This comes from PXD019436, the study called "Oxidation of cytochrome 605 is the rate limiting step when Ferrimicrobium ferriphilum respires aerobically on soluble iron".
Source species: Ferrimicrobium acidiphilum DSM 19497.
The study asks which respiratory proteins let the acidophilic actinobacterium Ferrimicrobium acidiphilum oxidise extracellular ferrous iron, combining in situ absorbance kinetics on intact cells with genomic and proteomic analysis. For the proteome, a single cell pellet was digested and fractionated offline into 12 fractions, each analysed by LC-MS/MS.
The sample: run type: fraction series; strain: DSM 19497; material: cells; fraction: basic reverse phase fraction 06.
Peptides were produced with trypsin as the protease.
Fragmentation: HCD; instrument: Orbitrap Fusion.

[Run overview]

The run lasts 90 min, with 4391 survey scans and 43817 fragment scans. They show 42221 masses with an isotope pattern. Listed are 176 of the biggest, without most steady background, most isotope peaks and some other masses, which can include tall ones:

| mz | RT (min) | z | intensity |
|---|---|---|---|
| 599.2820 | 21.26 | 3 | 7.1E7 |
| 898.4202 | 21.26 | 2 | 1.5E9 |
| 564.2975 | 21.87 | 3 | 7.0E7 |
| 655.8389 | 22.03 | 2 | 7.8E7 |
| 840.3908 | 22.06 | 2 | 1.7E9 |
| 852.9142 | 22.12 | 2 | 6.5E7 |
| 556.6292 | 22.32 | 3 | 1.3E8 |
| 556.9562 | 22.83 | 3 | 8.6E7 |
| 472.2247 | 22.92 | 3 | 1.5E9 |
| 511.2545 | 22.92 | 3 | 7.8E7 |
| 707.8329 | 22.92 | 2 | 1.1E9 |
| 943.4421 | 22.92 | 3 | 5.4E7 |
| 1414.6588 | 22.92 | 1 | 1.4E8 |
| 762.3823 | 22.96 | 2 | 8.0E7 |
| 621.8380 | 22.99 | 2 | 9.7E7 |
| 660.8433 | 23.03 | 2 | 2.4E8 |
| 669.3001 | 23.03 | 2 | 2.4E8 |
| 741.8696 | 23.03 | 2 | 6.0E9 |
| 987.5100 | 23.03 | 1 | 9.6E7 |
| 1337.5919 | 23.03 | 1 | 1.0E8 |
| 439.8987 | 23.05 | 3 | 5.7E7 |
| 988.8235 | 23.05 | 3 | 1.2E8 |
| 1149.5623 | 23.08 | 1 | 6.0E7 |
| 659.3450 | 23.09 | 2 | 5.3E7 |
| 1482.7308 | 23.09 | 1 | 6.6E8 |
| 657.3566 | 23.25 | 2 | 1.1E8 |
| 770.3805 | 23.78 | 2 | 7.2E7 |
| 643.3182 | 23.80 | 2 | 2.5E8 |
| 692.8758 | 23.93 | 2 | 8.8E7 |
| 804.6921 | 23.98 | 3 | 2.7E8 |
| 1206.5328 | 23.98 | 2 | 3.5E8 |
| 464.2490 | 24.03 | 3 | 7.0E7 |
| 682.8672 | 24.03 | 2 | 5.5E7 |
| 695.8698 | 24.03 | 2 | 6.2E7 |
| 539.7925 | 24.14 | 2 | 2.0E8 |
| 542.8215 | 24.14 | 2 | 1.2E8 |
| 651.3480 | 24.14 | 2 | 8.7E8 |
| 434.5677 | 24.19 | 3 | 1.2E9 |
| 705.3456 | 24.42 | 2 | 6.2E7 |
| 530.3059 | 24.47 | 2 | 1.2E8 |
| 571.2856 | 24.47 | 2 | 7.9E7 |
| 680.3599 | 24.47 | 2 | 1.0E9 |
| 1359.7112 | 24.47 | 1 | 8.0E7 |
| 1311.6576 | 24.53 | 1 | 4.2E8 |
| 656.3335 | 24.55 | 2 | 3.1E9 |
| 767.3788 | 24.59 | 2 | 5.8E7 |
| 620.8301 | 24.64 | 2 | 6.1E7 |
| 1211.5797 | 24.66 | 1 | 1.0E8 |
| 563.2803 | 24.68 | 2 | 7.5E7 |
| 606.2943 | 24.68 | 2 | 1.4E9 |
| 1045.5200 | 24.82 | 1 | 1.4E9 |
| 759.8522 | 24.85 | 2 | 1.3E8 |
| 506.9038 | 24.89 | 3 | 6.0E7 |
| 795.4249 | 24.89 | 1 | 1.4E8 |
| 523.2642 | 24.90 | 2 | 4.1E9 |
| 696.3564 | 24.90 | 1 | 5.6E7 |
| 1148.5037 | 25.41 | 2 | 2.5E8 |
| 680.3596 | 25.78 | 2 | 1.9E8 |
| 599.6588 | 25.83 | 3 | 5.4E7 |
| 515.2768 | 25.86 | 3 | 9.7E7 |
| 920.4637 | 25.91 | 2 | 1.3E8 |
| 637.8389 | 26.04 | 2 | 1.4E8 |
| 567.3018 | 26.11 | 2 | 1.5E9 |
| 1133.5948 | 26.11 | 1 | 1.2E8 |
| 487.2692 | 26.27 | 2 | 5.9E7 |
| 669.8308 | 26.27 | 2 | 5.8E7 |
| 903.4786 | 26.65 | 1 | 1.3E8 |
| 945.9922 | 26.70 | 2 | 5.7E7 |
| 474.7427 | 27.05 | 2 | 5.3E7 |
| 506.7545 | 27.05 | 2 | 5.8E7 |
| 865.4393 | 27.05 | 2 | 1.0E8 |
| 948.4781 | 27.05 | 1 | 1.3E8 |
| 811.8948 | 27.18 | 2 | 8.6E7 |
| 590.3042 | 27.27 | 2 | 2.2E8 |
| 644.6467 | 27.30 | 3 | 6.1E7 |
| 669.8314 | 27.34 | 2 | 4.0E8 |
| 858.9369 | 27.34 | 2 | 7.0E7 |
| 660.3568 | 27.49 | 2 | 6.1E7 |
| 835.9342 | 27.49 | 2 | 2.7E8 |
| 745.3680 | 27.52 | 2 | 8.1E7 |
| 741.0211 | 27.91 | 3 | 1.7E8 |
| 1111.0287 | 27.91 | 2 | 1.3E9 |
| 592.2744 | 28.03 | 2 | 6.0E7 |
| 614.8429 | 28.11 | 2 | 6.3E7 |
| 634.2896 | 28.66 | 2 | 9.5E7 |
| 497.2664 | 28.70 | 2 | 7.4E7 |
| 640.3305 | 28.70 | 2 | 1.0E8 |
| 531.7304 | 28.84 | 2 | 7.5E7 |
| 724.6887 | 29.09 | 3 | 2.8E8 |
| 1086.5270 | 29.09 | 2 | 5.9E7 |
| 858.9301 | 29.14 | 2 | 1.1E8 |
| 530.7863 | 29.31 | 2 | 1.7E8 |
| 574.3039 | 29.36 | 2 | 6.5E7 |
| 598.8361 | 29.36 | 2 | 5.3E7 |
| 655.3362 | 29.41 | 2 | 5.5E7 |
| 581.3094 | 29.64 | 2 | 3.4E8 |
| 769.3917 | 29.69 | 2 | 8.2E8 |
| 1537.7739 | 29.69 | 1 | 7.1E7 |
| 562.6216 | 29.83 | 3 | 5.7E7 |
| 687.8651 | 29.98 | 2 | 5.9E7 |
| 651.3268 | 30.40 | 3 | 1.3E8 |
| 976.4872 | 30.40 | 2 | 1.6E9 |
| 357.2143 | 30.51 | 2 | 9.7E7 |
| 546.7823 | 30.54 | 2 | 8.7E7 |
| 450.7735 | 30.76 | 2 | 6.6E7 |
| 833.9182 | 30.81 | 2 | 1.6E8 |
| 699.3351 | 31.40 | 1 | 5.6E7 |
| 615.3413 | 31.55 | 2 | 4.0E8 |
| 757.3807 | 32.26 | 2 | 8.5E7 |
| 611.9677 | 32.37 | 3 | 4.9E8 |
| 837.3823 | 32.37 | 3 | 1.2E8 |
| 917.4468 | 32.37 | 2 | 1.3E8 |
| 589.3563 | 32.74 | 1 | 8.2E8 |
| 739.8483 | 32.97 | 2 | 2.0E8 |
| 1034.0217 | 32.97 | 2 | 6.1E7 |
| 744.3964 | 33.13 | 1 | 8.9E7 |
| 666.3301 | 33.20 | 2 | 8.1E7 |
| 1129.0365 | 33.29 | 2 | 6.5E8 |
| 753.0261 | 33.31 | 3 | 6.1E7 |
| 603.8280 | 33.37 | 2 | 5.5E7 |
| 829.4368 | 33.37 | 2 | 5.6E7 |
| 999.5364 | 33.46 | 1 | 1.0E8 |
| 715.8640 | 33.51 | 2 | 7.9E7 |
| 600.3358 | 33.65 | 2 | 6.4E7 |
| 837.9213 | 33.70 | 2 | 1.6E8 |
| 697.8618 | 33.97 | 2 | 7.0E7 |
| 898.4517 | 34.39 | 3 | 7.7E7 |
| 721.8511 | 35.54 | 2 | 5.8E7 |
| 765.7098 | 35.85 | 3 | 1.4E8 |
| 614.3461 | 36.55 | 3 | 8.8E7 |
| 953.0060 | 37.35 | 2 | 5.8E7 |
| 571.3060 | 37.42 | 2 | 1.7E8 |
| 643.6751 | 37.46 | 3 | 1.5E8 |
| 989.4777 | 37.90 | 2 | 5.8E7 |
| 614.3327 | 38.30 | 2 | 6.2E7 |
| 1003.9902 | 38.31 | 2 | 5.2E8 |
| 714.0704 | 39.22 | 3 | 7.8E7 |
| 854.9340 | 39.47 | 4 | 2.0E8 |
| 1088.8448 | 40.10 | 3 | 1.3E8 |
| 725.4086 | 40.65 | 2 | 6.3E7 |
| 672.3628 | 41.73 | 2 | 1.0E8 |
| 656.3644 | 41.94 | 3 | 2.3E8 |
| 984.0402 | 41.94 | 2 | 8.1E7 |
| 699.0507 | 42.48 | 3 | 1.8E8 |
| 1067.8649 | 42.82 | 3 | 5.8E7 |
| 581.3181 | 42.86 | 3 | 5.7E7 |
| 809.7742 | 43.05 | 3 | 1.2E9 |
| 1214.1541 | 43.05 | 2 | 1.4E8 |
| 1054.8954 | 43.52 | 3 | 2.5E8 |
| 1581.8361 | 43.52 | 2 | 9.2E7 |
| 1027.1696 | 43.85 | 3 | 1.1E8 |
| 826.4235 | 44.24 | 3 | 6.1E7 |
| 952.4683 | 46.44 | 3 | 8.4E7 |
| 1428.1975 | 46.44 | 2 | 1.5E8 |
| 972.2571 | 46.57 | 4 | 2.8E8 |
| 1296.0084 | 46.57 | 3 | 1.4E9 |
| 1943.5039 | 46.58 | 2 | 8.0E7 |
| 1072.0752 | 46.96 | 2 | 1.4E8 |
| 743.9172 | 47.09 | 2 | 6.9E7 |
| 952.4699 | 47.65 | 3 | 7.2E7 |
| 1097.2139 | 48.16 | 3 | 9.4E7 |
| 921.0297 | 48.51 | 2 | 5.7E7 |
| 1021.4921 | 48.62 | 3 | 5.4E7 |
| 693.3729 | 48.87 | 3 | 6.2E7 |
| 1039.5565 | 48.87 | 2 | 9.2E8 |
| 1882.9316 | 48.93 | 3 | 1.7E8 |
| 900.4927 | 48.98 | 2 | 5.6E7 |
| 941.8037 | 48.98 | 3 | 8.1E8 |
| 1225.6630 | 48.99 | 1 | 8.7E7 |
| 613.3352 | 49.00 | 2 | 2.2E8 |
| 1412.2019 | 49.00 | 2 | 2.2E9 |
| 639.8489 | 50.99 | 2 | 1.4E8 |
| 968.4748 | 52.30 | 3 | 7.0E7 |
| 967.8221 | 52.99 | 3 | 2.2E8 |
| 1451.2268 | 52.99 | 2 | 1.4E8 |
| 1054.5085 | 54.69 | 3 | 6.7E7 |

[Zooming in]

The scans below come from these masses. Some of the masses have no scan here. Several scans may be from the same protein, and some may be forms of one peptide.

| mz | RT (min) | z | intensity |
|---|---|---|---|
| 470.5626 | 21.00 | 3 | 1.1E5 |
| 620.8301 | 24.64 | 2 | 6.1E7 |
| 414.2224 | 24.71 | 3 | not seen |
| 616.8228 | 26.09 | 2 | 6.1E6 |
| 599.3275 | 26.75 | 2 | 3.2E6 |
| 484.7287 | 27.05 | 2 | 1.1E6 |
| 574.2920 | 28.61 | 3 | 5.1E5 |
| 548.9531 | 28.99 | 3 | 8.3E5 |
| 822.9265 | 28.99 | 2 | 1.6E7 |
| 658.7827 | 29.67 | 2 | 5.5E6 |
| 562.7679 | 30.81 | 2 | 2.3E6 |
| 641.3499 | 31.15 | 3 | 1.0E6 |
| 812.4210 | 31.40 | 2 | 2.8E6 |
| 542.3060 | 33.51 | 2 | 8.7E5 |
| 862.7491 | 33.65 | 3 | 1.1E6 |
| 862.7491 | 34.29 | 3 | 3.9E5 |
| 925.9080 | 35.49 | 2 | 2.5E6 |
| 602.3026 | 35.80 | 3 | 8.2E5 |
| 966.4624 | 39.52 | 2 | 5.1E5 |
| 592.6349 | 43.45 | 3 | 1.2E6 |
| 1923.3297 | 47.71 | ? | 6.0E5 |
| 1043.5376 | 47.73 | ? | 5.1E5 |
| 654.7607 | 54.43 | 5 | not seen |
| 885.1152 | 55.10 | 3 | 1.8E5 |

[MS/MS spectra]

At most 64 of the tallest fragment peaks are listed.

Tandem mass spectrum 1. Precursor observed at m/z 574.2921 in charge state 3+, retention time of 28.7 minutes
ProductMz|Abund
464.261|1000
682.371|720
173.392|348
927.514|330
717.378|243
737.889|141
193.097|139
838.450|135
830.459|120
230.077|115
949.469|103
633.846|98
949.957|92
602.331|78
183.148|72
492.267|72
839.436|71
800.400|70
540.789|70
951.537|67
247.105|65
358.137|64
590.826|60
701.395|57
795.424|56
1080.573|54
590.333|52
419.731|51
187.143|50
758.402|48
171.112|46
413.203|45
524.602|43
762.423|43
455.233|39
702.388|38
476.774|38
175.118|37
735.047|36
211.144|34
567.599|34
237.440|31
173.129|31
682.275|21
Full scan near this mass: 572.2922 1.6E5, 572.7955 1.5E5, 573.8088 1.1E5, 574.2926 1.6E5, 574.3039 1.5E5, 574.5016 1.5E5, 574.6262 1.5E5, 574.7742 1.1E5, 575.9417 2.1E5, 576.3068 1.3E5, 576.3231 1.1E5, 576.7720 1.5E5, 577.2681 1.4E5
Possible peptides: {"DNQPSVEIHVLQGER": "99%"}
Protein: Chaperone protein DnaK (dnaK, A0A0D8FY77)
Peaks accounted for: 175.118 y(1), 230.077 b(2), 358.137 b(3), 413.203 int(PSVE), 419.731 y(7)^2, 540.789 y(9)^2, 590.333 y(10)^2, 602.331 y(5), 633.846 y(11)^2, 682.371 y(12)^2, 701.395 y(6), 737.889 y(13)-17^2, 838.450 y(7), 951.537 y(8), 1080.573 y(9)

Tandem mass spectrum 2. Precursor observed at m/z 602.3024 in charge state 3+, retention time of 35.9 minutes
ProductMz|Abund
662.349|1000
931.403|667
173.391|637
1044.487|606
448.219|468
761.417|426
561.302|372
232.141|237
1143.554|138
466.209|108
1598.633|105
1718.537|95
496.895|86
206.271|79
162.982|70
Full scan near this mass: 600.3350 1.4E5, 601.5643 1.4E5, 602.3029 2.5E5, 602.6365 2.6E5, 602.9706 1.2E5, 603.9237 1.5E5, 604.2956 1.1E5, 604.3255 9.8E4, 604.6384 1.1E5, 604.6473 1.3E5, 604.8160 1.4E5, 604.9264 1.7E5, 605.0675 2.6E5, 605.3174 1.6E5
Possible peptides: {"DSN[Deamidated]GKEIDAIVTLTDGR": "80%"}
Protein: ATP-binding protein (FEAC_20570, A0A0D8FSE7), if the peptide is right
Peaks accounted for: 232.141 y(2), 448.219 y(4), 466.209 b(9)^2, 561.302 y(5), 662.349 y(6), 761.417 y(7), 931.403 b(9), 1044.487 b(10), 1143.554 b(11)

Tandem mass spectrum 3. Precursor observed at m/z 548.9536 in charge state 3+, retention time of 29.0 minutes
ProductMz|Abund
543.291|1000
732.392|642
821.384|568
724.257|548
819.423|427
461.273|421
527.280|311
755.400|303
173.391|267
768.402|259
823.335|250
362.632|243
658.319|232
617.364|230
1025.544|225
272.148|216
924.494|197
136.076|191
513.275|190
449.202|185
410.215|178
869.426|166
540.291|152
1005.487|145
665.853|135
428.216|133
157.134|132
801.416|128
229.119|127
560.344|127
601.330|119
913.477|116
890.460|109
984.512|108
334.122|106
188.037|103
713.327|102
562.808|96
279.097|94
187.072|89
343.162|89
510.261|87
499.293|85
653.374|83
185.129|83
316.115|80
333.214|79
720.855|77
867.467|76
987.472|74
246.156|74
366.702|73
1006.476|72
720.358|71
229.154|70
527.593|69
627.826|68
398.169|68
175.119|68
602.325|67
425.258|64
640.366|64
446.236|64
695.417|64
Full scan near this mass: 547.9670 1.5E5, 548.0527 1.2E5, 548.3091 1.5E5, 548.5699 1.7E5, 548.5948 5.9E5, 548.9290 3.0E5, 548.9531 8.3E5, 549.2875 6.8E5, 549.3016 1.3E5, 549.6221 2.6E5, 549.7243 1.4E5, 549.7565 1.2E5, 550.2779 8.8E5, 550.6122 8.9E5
Possible peptides: {"LANEVLDASN[Deamidated]GVGASVK": "99%"}
Protein: Small ribosomal subunit protein uS7 (rpsG, A0A0D8FWS8)
Peaks accounted for: 157.134 a(2), 185.129 b(2), 229.154 y(2)-17, 333.214 y(3), 343.162 int(NEV), 366.702 y(8)^2, 410.215 y(9)^2, 428.216 b(4), 461.273 y(5), 499.293 a(5), 510.261 b(5)-17, 527.280 b(5), 560.344 y(6), 617.364 y(7), 640.366 b(6), 732.392 y(8), 755.400 b(7), 801.416 y(9)-18, 819.423 y(9), 890.460 y(10), 987.472 y(11)-18, 1005.487 y(11)

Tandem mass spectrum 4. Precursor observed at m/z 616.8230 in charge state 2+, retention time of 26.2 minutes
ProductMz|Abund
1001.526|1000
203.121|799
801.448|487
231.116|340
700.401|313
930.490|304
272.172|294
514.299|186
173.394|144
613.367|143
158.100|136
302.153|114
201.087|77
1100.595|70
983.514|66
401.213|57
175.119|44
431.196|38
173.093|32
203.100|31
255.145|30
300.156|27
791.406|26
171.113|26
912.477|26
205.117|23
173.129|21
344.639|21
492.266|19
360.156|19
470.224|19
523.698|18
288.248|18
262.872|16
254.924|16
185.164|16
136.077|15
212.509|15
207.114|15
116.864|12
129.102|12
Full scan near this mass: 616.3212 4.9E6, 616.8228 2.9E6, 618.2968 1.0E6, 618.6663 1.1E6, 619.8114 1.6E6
Possible peptides: no confident match
Several fragments fit a peptide of similar m/z: MVAETSVIEPR/2 at m/z 616.32, with 175.119 y(1), 231.116 b(2), 272.172 y(2), 302.153 b(3), 401.213 y(3), 431.196 b(4), 514.299 y(4), 613.367 y(5), 700.401 y(6), 801.448 y(7), 930.490 y(8), 1001.526 y(9), 1100.595 y(10)

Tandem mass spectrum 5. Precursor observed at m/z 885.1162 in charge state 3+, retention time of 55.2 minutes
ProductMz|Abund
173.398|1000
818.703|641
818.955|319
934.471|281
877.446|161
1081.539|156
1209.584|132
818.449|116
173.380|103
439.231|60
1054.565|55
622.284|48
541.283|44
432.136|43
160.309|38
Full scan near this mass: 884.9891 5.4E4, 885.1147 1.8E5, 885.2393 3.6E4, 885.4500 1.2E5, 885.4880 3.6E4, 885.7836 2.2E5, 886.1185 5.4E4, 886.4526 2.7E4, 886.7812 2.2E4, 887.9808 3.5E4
Possible peptides: {"LAEAGVTWILENFGAFGPDFETIR": "60%"}
Protein: Methanesulfonate monooxygenase (msuD, A0A0D8FYE5), if the peptide is right
Peaks accounted for: 439.231 y(7)^2, 877.446 y(7), 934.471 y(8), 1081.539 y(9), 1209.584 y(11)

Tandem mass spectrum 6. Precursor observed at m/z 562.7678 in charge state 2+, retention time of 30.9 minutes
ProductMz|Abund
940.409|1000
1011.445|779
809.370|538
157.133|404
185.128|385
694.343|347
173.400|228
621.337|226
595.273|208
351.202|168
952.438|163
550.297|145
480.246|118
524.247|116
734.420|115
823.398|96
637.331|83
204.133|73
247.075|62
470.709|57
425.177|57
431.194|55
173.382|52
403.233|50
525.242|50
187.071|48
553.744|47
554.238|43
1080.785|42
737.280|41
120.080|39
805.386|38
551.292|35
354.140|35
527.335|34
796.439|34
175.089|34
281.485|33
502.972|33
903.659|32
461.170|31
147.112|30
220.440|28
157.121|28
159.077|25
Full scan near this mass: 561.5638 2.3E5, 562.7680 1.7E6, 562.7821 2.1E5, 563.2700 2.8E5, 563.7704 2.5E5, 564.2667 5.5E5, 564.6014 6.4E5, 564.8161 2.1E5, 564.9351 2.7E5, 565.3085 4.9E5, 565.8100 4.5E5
Possible peptides: {"IAMDVDEFGK": "99%"}
Protein: Large ribosomal subunit protein uL24 (rplX, A0A0D8FWT7)
Peaks accounted for: 120.080 imm. F, 147.112 y(1), 157.133 a(2), 185.128 b(2), 204.133 y(2), 247.075 int(MD), 351.202 y(3), 431.194 b(4), 461.170 int(MDVD), 470.709 y(8)^2, 480.246 y(4), 595.273 y(5), 694.343 y(6), 809.370 y(7), 940.409 y(8), 1011.445 y(9)
Likely also present: TDHAVLGEEIAFQGAK/3 at m/z 562.62, with 354.140 b(3), 403.233 y(4), 425.177 b(4), 524.247 b(5), 550.297 y(5), 621.337 y(6), 637.331 b(6), 734.420 y(7), 823.398 b(8), 952.438 b(9)

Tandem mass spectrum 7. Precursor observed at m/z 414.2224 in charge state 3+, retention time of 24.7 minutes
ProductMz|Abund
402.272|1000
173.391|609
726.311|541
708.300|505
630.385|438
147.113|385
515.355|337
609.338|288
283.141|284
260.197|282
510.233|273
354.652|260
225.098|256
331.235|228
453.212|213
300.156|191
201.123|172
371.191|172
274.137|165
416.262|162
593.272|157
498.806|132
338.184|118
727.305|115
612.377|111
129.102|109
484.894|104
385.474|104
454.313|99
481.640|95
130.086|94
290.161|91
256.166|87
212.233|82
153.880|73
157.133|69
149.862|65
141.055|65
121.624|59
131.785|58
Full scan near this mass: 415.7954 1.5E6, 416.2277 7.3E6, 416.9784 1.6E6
Possible peptides: {"HSLDGTDIAAIK": "99%"}
Protein: Chaperone protein DnaK (dnaK, A0A0D8FY77)
Peaks accounted for: 129.102 y(1)-18, 130.086 y(1)-17, 147.113 y(1), 201.123 int(SL), 225.098 b(2), 256.166 int(IAA), 260.197 y(2), 300.156 int(DIA), 331.235 y(3), 338.184 b(3), 354.652 b(7)-18^2, 402.272 y(4), 453.212 b(4), 510.233 b(5), 515.355 y(5), 593.272 b(6)-18, 612.377 y(6)-18, 630.385 y(6), 708.300 b(7)-18, 726.311 b(7)

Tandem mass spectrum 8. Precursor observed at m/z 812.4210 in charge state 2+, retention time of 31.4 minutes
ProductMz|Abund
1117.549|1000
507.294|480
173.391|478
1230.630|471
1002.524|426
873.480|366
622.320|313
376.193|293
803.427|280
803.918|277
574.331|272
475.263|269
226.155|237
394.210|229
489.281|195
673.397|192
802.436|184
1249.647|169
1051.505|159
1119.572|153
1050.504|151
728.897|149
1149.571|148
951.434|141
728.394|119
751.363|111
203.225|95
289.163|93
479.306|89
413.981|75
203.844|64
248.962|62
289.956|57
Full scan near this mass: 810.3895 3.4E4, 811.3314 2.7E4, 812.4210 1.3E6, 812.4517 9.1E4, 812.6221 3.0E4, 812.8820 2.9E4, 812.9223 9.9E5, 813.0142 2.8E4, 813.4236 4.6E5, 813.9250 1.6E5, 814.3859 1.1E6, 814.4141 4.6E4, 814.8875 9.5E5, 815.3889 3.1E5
Possible peptides: {"[Gln->pyro-Glu]-QGPKLDEAEVVVSGGR": "99%"}
Protein: Electron transfer flavoprotein subunit alpha (etfA, A0A0D8FSW0)
Peaks accounted for: 226.155 int(PK), 289.163 y(3), 376.193 y(4), 394.210 b(4), 475.263 y(5), 489.281 b(5)-18, 507.294 b(5), 574.331 y(6), 622.320 b(6), 673.397 y(7), 728.394 y(14)^2, 728.897 y(14)^2+i, 751.363 b(7), 802.436 y(8), 803.427 p-18^2, 803.918 p-17^2, 873.480 y(9), 951.434 b(9), 1002.524 y(10), 1050.504 b(10), 1051.505 b(10)+i, 1117.549 y(11), 1149.571 b(11), 1230.630 y(12)

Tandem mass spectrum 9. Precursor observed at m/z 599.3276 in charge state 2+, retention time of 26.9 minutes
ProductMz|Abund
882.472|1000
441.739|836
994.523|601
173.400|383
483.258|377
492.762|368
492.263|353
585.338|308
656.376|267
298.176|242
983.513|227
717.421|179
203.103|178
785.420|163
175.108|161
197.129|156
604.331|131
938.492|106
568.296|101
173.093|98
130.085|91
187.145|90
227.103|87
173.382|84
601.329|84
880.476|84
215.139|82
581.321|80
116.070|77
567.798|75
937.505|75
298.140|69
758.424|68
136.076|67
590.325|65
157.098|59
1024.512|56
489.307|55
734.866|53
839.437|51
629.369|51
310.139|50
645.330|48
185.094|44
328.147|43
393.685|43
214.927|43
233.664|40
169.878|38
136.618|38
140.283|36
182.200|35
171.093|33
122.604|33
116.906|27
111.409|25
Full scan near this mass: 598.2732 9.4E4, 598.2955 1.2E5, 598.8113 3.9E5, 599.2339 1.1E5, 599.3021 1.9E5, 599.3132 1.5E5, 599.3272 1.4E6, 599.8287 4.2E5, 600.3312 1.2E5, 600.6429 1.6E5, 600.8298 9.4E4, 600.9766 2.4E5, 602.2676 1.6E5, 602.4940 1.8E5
Possible peptides: {"LTTPEAPEIAR": "99%"}
Protein: UDP-N-acetylmuramoyl-L-alanyl-D-glutamate--2,6-diaminopimelate ligase (murE2, A0A0D8FTN9)
Peaks accounted for: 175.108 int(TT-28), 185.094 int(TT-18), 187.145 a(2), 197.129 b(2)-18, 203.103 int(TT), 215.139 b(2), 227.103 int(PE), 298.140 int(PEA), 298.176 b(3)-18, 441.739 y(8)^2, 483.258 y(9)-18^2, 492.263 y(9)^2, 492.762 y(9)^2+i, 585.338 y(5), 590.325 p-18^2, 656.376 y(6), 785.420 y(7), 882.472 y(8), 983.513 y(9)

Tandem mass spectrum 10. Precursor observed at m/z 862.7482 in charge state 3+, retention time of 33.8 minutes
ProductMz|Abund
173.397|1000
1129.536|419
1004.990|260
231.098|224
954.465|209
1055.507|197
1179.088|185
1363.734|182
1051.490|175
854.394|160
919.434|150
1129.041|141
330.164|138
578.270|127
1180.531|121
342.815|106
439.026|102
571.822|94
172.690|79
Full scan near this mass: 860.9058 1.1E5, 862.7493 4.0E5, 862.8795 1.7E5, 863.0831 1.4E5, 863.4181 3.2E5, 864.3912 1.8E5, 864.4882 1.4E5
Possible peptides: {"TEVFTTADDN[Deamidated]QPSVEIHVLQGER": "45%", "TEVFTTADDNQ[Deamidated]PSVEIHVLQGER": "40%"}
The peaks do not settle the modification site.
Protein: Chaperone protein DnaK (dnaK, A0A0D8FY77)
Peaks accounted for (best match): 231.098 b(2), 330.164 b(3), 954.465 y(17)^2, 1004.990 y(18)^2, 1055.507 y(19)^2, 1129.041 y(20)^2, 1363.734 y(12)

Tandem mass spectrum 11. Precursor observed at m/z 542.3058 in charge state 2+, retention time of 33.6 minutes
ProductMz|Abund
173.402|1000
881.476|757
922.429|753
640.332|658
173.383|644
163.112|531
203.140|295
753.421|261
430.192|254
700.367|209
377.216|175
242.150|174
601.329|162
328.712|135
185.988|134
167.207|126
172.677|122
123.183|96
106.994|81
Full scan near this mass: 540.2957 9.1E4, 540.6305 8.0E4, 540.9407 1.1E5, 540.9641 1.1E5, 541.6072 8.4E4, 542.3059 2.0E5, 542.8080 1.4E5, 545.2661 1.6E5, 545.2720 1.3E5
Possible peptides: {"DKDAPILQIA": "85%"}
Protein: Electron transfer flavoprotein subunit alpha (etfA, A0A0D8FSW0)
Peaks accounted for: 203.140 y(2), 377.216 b(7)^2, 430.192 b(4), 640.332 b(6), 753.421 b(7), 881.476 b(8)

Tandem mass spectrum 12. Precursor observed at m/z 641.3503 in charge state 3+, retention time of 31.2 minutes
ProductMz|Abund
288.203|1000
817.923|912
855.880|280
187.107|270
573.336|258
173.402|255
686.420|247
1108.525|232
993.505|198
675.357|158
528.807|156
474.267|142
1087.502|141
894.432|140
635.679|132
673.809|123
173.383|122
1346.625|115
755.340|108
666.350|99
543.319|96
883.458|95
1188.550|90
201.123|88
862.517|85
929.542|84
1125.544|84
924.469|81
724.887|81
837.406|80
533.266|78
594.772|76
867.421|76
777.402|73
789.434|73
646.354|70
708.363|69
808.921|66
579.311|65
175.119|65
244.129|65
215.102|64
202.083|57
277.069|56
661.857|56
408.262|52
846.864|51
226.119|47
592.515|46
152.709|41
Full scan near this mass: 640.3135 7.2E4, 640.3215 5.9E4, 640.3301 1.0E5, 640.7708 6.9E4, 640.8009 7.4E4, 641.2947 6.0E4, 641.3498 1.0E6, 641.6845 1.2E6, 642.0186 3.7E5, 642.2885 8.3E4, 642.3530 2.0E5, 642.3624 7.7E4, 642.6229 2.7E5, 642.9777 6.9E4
Possible peptides: {"RPPVQ[Deamidated]EEGVDKLVADIR": "90%"}
Protein: DUF262 domain-containing protein (FEAC_28740, A0A0D8FQI6)
Peaks accounted for: 175.119 y(1), 187.107 int(VD-28), 215.102 int(VD), 244.129 int(DK), 288.203 y(2), 474.267 y(4), 543.319 y(10)^2, 573.336 y(5), 635.679 p-17^3, 666.350 b(12)-18^2, 675.357 b(12)^2, 686.420 y(6), 708.363 b(6), 724.887 b(13)^2, 808.921 b(15)-18^2, 817.923 b(15)^2, 837.406 b(7), 894.432 b(8), 929.542 y(8), 993.505 b(9), 1108.525 b(10)

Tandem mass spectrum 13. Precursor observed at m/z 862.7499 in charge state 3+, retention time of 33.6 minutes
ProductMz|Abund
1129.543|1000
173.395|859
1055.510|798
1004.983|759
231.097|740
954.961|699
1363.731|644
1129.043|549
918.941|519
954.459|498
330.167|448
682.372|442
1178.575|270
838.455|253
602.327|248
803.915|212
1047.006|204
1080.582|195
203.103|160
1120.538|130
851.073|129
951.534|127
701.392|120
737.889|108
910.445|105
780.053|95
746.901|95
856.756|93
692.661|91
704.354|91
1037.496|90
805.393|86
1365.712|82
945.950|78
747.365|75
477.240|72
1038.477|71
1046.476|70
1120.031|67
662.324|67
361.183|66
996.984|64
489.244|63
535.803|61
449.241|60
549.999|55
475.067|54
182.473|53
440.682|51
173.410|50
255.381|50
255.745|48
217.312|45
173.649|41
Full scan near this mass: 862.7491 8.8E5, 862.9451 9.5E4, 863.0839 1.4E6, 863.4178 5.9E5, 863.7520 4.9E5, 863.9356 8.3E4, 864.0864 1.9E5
Against scan 1, this peptide measures about 865.37 Da heavier. Recurring here: that scan's y(5), y(6), y(7), y(8), y(9) and y(12)^2.
Possible peptides: {"TEVFTTADDNQ[Deamidated]PSVEIHVLQGER": "60%", "TEVFTTADDN[Deamidated]QPSVEIHVLQGER": "35%"}
The peaks do not settle the modification site.
Protein: Chaperone protein DnaK (dnaK, A0A0D8FY77)
Peaks accounted for (best match): 203.103 a(2), 231.097 b(2), 330.167 b(3), 361.183 y(3), 449.241 a(4), 477.240 b(4), 489.244 y(4), 602.327 y(5), 682.372 y(12)^2, 701.392 y(6), 737.889 y(13)-18^2, 746.901 y(13)^2, 803.915 y(14)^2, 838.455 y(7), 856.756 p-18^3, 918.941 y(16)^2, 945.950 y(17)-17^2, 951.534 y(8), 954.459 y(17)^2, 954.961 y(17)^2+i, 1004.983 y(18)^2, 1047.006 y(19)-17^2, 1055.510 y(19)^2, 1080.582 y(9), 1120.031 y(20)-18^2, 1120.538 y(20)-17^2, 1129.043 y(20)^2, 1129.543 y(20)^2+i, 1178.575 y(21)^2, 1363.731 y(12)

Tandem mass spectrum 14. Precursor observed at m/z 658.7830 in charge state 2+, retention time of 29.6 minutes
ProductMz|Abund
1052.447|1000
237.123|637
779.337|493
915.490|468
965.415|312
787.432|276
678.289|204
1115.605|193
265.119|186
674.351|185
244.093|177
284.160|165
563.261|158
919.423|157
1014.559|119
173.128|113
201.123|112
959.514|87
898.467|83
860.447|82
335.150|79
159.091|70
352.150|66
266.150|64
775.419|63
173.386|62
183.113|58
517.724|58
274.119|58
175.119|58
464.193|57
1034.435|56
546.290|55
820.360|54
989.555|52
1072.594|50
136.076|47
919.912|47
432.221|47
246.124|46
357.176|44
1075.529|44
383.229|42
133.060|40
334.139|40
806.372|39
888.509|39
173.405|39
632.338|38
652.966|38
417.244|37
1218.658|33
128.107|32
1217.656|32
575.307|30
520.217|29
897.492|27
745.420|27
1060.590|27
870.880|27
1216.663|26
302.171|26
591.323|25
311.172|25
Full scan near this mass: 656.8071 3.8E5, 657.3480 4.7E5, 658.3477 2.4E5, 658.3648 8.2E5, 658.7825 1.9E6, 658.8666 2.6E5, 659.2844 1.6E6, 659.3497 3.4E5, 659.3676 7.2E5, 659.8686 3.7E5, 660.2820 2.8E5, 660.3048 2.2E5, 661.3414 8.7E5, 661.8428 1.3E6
Possible peptides: {"TYSWTDVEC[Carbamidomethyl]R": "99%"}
Protein: DUF262 domain-containing protein (FEAC_28740, A0A0D8FQI6)
Peaks accounted for: 136.076 imm. Y, 159.091 imm. W, 175.119 y(1), 237.123 a(2), 246.124 int(SW-28), 265.119 b(2), 274.119 int(SW), 334.139 b(3)-18, 335.150 y(2), 352.150 b(3), 464.193 y(3), 517.724 y(8)-18^2, 520.217 b(4)-18, 563.261 y(4), 678.289 y(5), 779.337 y(6), 965.415 y(7), 1034.435 y(8)-18, 1052.447 y(8)

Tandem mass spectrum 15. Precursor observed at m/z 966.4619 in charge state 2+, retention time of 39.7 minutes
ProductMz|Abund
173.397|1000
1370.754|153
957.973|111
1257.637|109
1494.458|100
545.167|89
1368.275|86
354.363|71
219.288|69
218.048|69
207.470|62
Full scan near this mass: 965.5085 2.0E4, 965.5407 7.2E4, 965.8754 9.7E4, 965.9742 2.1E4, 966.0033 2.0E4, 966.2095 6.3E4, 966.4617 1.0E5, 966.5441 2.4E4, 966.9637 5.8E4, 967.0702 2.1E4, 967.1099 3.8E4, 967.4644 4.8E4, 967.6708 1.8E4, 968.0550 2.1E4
Possible peptides: {"QM[Oxidation]GNDILEEELAGPRPF": "60%"}
Protein: DUF262 domain-containing protein (FEAC_28740, A0A0D8FQI6), if the peptide is right
Peaks accounted for: 545.167 b(5)-17, 1257.637 y(11), 1370.754 y(12)

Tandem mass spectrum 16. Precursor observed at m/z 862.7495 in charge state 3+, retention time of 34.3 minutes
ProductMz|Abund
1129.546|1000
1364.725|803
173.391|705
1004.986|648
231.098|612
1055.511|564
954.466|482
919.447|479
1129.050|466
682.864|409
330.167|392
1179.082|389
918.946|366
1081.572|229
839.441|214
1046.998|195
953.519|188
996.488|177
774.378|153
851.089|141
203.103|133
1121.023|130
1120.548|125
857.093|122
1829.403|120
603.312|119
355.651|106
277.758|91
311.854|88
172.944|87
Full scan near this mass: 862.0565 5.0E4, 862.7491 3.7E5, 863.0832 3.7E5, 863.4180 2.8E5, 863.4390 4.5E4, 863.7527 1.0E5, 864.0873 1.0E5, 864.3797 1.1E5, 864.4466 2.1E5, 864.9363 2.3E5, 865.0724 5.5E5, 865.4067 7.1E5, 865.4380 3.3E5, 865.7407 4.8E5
Possible peptides: {"TEVFTTADDNQPSVEIHVLQ[Deamidated]GER": "85%"}
Protein: Chaperone protein DnaK (dnaK, A0A0D8FY77)
Peaks accounted for: 203.103 a(2), 231.098 b(2), 330.167 b(3), 603.312 y(5), 682.864 y(12)^2, 839.441 y(7), 918.946 y(16)^2, 919.447 y(16)^2+i, 954.466 y(17)^2, 1004.986 y(18)^2, 1046.998 y(19)-17^2, 1055.511 y(19)^2, 1081.572 y(9), 1129.050 y(20)^2, 1129.546 y(20)^2+i, 1364.725 y(12)

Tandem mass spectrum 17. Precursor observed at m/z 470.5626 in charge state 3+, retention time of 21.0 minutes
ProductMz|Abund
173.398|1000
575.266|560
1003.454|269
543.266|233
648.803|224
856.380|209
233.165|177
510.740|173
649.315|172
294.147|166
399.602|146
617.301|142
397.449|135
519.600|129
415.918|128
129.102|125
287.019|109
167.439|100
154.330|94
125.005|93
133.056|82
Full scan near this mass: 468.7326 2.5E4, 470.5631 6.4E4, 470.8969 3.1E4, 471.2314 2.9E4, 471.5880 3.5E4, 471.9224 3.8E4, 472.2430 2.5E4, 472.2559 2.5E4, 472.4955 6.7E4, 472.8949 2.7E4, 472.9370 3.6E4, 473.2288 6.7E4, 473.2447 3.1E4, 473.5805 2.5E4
Possible peptides: {"LFEGERPATDM[Oxidation]K": "90%"}
Protein: ATP-binding protein (FEAC_20570, A0A0D8FSE7)
Peaks accounted for: 129.102 y(1)-18, 233.165 a(2), 294.147 y(2), 510.740 y(9)^2, 543.266 y(10)-64^2, 575.266 y(10)^2, 648.803 y(11)^2, 1003.454 y(9)-17

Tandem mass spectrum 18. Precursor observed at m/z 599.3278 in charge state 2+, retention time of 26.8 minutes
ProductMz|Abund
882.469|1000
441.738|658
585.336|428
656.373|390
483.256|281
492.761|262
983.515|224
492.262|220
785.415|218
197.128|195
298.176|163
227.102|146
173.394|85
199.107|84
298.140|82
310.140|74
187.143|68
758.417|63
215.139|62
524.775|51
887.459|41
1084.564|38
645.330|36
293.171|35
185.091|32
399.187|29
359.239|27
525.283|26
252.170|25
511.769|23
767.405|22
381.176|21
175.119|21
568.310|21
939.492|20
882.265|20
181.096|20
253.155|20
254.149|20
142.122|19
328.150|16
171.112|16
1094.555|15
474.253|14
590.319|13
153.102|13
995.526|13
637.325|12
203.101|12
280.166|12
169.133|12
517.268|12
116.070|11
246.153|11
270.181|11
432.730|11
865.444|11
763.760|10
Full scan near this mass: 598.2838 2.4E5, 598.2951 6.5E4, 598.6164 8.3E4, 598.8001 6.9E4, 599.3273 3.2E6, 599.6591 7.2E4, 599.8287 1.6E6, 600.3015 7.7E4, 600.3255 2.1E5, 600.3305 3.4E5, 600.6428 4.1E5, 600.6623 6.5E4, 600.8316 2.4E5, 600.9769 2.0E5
The same precursor as scan 9 and at about the same time. Shared peaks include scan 9's b(2), y(5), y(6), y(7), y(8), y(8)^2, y(9) and y(9)^2.
Possible peptides: {"LTTPEAPEIAR": "99%"}
Protein: UDP-N-acetylmuramoyl-L-alanyl-D-glutamate--2,6-diaminopimelate ligase (murE2, A0A0D8FTN9)
Peaks accounted for: 171.112 int(TP-28), 175.119 y(1), 181.096 int(TP-18), 185.091 int(TT-18), 187.143 a(2), 197.128 b(2)-18, 199.107 int(TP), 203.101 int(TT), 215.139 b(2), 227.102 int(PE), 246.153 y(2), 293.171 y(5)^2, 298.140 int(PEA), 298.176 b(3)-18, 310.140 int(TPE-18), 328.150 int(TPE), 359.239 y(3), 399.187 int(TPEA), 432.730 y(8)-18^2, 441.738 y(8)^2, 483.256 y(9)-18^2, 492.262 y(9)^2, 492.761 y(9)^2+i, 568.310 y(5)-17, 585.336 y(5), 590.319 p-18^2, 656.373 y(6), 767.405 y(7)-18, 785.415 y(7), 865.444 y(8)-17, 882.469 y(8), 983.515 y(9), 1084.564 y(10)

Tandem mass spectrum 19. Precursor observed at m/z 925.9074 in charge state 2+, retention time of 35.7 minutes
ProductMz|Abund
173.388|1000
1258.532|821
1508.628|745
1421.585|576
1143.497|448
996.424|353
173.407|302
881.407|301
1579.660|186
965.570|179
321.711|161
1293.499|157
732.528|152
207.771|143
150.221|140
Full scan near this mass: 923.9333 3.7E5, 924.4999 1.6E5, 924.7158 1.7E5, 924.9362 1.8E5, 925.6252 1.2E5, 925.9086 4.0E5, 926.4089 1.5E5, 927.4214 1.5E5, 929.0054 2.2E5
Possible peptides: {"IGTASYDFDDYDEALR": "90%"}
Protein: UDP-N-acetylmuramoyl-L-alanyl-D-glutamate--2,6-diaminopimelate ligase (murE2, A0A0D8FTN9)
Peaks accounted for: 881.407 y(7), 996.424 y(8), 1143.497 y(9), 1258.532 y(10), 1421.585 y(11), 1508.628 y(12), 1579.660 y(13)

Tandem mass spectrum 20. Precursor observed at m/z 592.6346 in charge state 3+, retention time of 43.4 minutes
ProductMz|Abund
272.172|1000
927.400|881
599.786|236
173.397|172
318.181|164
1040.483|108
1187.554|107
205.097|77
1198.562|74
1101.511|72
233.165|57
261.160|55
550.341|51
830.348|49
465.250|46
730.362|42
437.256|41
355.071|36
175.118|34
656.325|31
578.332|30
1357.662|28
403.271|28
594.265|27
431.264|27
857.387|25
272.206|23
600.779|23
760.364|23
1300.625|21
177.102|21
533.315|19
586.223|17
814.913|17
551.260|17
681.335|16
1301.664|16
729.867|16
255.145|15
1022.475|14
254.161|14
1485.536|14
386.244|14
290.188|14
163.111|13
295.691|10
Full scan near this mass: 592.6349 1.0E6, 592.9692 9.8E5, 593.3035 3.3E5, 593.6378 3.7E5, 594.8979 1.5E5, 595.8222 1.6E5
Possible peptides: {"FGIFLPPFHDFADPR": "99%"}
Protein: Methanesulfonate monooxygenase (msuD, A0A0D8FYE5)
Peaks accounted for: 175.118 y(1), 177.102 a(2), 205.097 b(2), 233.165 int(IF-28), 254.161 y(2)-18, 255.145 y(2)-17, 261.160 int(IF), 272.172 y(2), 290.188 a(3), 318.181 b(3), 431.264 int(GIFL), 437.256 a(4), 465.250 b(4), 550.341 a(5), 551.260 y(9)^2, 578.332 b(5), 594.265 int(PPFHD), 599.786 y(10)^2, 656.325 y(11)^2, 729.867 y(12)^2, 814.913 y(14)^2, 857.387 y(7), 1101.511 y(9), 1198.562 y(10)

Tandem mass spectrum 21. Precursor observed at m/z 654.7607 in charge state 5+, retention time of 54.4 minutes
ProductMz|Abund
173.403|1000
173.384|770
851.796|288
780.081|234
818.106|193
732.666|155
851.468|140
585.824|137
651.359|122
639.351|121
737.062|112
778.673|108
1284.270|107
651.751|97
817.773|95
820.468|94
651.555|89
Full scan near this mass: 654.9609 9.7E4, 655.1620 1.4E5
Possible peptides: no confident match

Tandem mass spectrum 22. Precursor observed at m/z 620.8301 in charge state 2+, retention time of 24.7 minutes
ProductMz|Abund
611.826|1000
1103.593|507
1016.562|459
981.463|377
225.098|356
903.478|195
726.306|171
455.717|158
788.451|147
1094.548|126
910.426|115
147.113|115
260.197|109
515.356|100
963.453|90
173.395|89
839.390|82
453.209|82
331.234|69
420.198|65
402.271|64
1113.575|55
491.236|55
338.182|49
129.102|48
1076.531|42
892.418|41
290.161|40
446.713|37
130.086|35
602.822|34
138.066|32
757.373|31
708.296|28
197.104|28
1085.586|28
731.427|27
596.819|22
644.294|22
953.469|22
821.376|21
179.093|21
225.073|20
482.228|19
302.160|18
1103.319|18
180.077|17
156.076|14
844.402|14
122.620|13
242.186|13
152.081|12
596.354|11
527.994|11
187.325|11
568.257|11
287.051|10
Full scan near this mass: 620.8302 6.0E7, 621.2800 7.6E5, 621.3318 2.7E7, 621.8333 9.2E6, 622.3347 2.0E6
The same neutral mass as scan 7, in a different charge state and at about the same time. Recurring here: scan 7's b(3), b(4), b(7), y(1), y(2), y(3), y(4) and y(5).
Possible peptides: {"HSLDGTDIAAIK": "99%"}
Protein: Chaperone protein DnaK (dnaK, A0A0D8FY77)
Peaks accounted for: 129.102 y(1)-18, 130.086 y(1)-17, 147.113 y(1), 197.104 a(2), 225.098 b(2), 242.186 y(2)-18, 260.197 y(2), 331.234 y(3), 338.182 b(3), 402.271 y(4), 420.198 b(8)^2, 446.713 b(9)-18^2, 453.209 b(4), 455.717 b(9)^2, 482.228 b(10)-18^2, 491.236 b(10)^2, 515.356 y(5), 611.826 p-18^2, 708.296 b(7)-18, 726.306 b(7), 731.427 y(7), 788.451 y(8), 821.376 b(8)-18, 839.390 b(8), 892.418 b(9)-18, 903.478 y(9), 910.426 b(9), 953.469 a(10), 963.453 b(10)-18, 981.463 b(10), 1016.562 y(10), 1076.531 b(11)-18, 1085.586 y(11)-18, 1094.548 b(11), 1103.593 y(11)

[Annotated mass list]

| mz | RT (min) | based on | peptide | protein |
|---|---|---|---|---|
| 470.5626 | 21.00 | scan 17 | LFEGERPATDM[Oxidation]K | ATP-binding protein (A0A0D8FSE7) |
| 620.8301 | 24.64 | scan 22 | HSLDGTDIAAIK | dnaK |
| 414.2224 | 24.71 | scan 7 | HSLDGTDIAAIK | dnaK |
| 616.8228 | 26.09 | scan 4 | unknown | - |
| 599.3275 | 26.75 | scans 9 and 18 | LTTPEAPEIAR | murE2 |
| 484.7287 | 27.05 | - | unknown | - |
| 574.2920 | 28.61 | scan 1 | DNQPSVEIHVLQGER | dnaK |
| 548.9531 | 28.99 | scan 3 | LANEVLDASN[Deamidated]GVGASVK | rpsG |
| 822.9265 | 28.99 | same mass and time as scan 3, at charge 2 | LANEVLDASN[Deamidated]GVGASVK | rpsG |
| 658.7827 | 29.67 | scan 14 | TYSWTDVEC[Carbamidomethyl]R | DUF262 domain-containing protein (A0A0D8FQI6) |
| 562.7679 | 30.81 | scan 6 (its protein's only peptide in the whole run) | IAMDVDEFGK | rplX (rests on one peptide) |
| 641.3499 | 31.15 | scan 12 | RPPVQ[Deamidated]EEGVDKLVADIR | DUF262 domain-containing protein (A0A0D8FQI6) |
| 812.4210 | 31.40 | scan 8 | [Gln->pyro-Glu]-QGPKLDEAEVVVSGGR | etfA |
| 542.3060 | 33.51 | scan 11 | DKDAPILQIA | etfA |
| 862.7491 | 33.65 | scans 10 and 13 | TEVFTTADDNQ[Deamidated]PSVEIHVLQGER (site uncertain) | dnaK |
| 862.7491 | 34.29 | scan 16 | TEVFTTADDNQPSVEIHVLQ[Deamidated]GER | dnaK |
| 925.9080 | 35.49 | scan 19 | IGTASYDFDDYDEALR | murE2 |
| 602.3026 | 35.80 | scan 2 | DSN[Deamidated]GKEIDAIVTLTDGR (uncertain) | ATP-binding protein (A0A0D8FSE7), if the peptide is right |
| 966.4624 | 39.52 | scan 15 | QM[Oxidation]GNDILEEELAGPRPF (uncertain) | DUF262 domain-containing protein (A0A0D8FQI6), if the peptide is right |
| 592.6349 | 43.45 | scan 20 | FGIFLPPFHDFADPR | msuD |
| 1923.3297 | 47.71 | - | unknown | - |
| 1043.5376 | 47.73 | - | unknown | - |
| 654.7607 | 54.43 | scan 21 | unknown | - |
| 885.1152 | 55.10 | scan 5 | LAEAGVTWILENFGAFGPDFETIR (uncertain) | msuD, if the peptide is right |

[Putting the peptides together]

- Scans 1, 7, 10, 13, 16 and 22: 3 peptides of Chaperone protein DnaK (dnaK, A0A0D8FY77). These scans cover residues 395-417 and 546-557 of its 618 residues.
- Scans 8 and 11: 2 peptides of Electron transfer flavoprotein subunit alpha (etfA, A0A0D8FSW0). These scans cover residues 195-210 and 289-298 of its 323 residues.
- Scans 9, 18 and 19: 2 peptides of UDP-N-acetylmuramoyl-L-alanyl-D-glutamate--2,6-diaminopimelate ligase (murE2, A0A0D8FTN9). These scans cover residues 143-153 and 446-461 of its 471 residues.
- Scans 12 and 14: 2 peptides of DUF262 domain-containing protein (FEAC_28740, A0A0D8FQI6). These scans cover residues 26-35 and 285-301 of its 709 residues. Scan 15 may belong here too.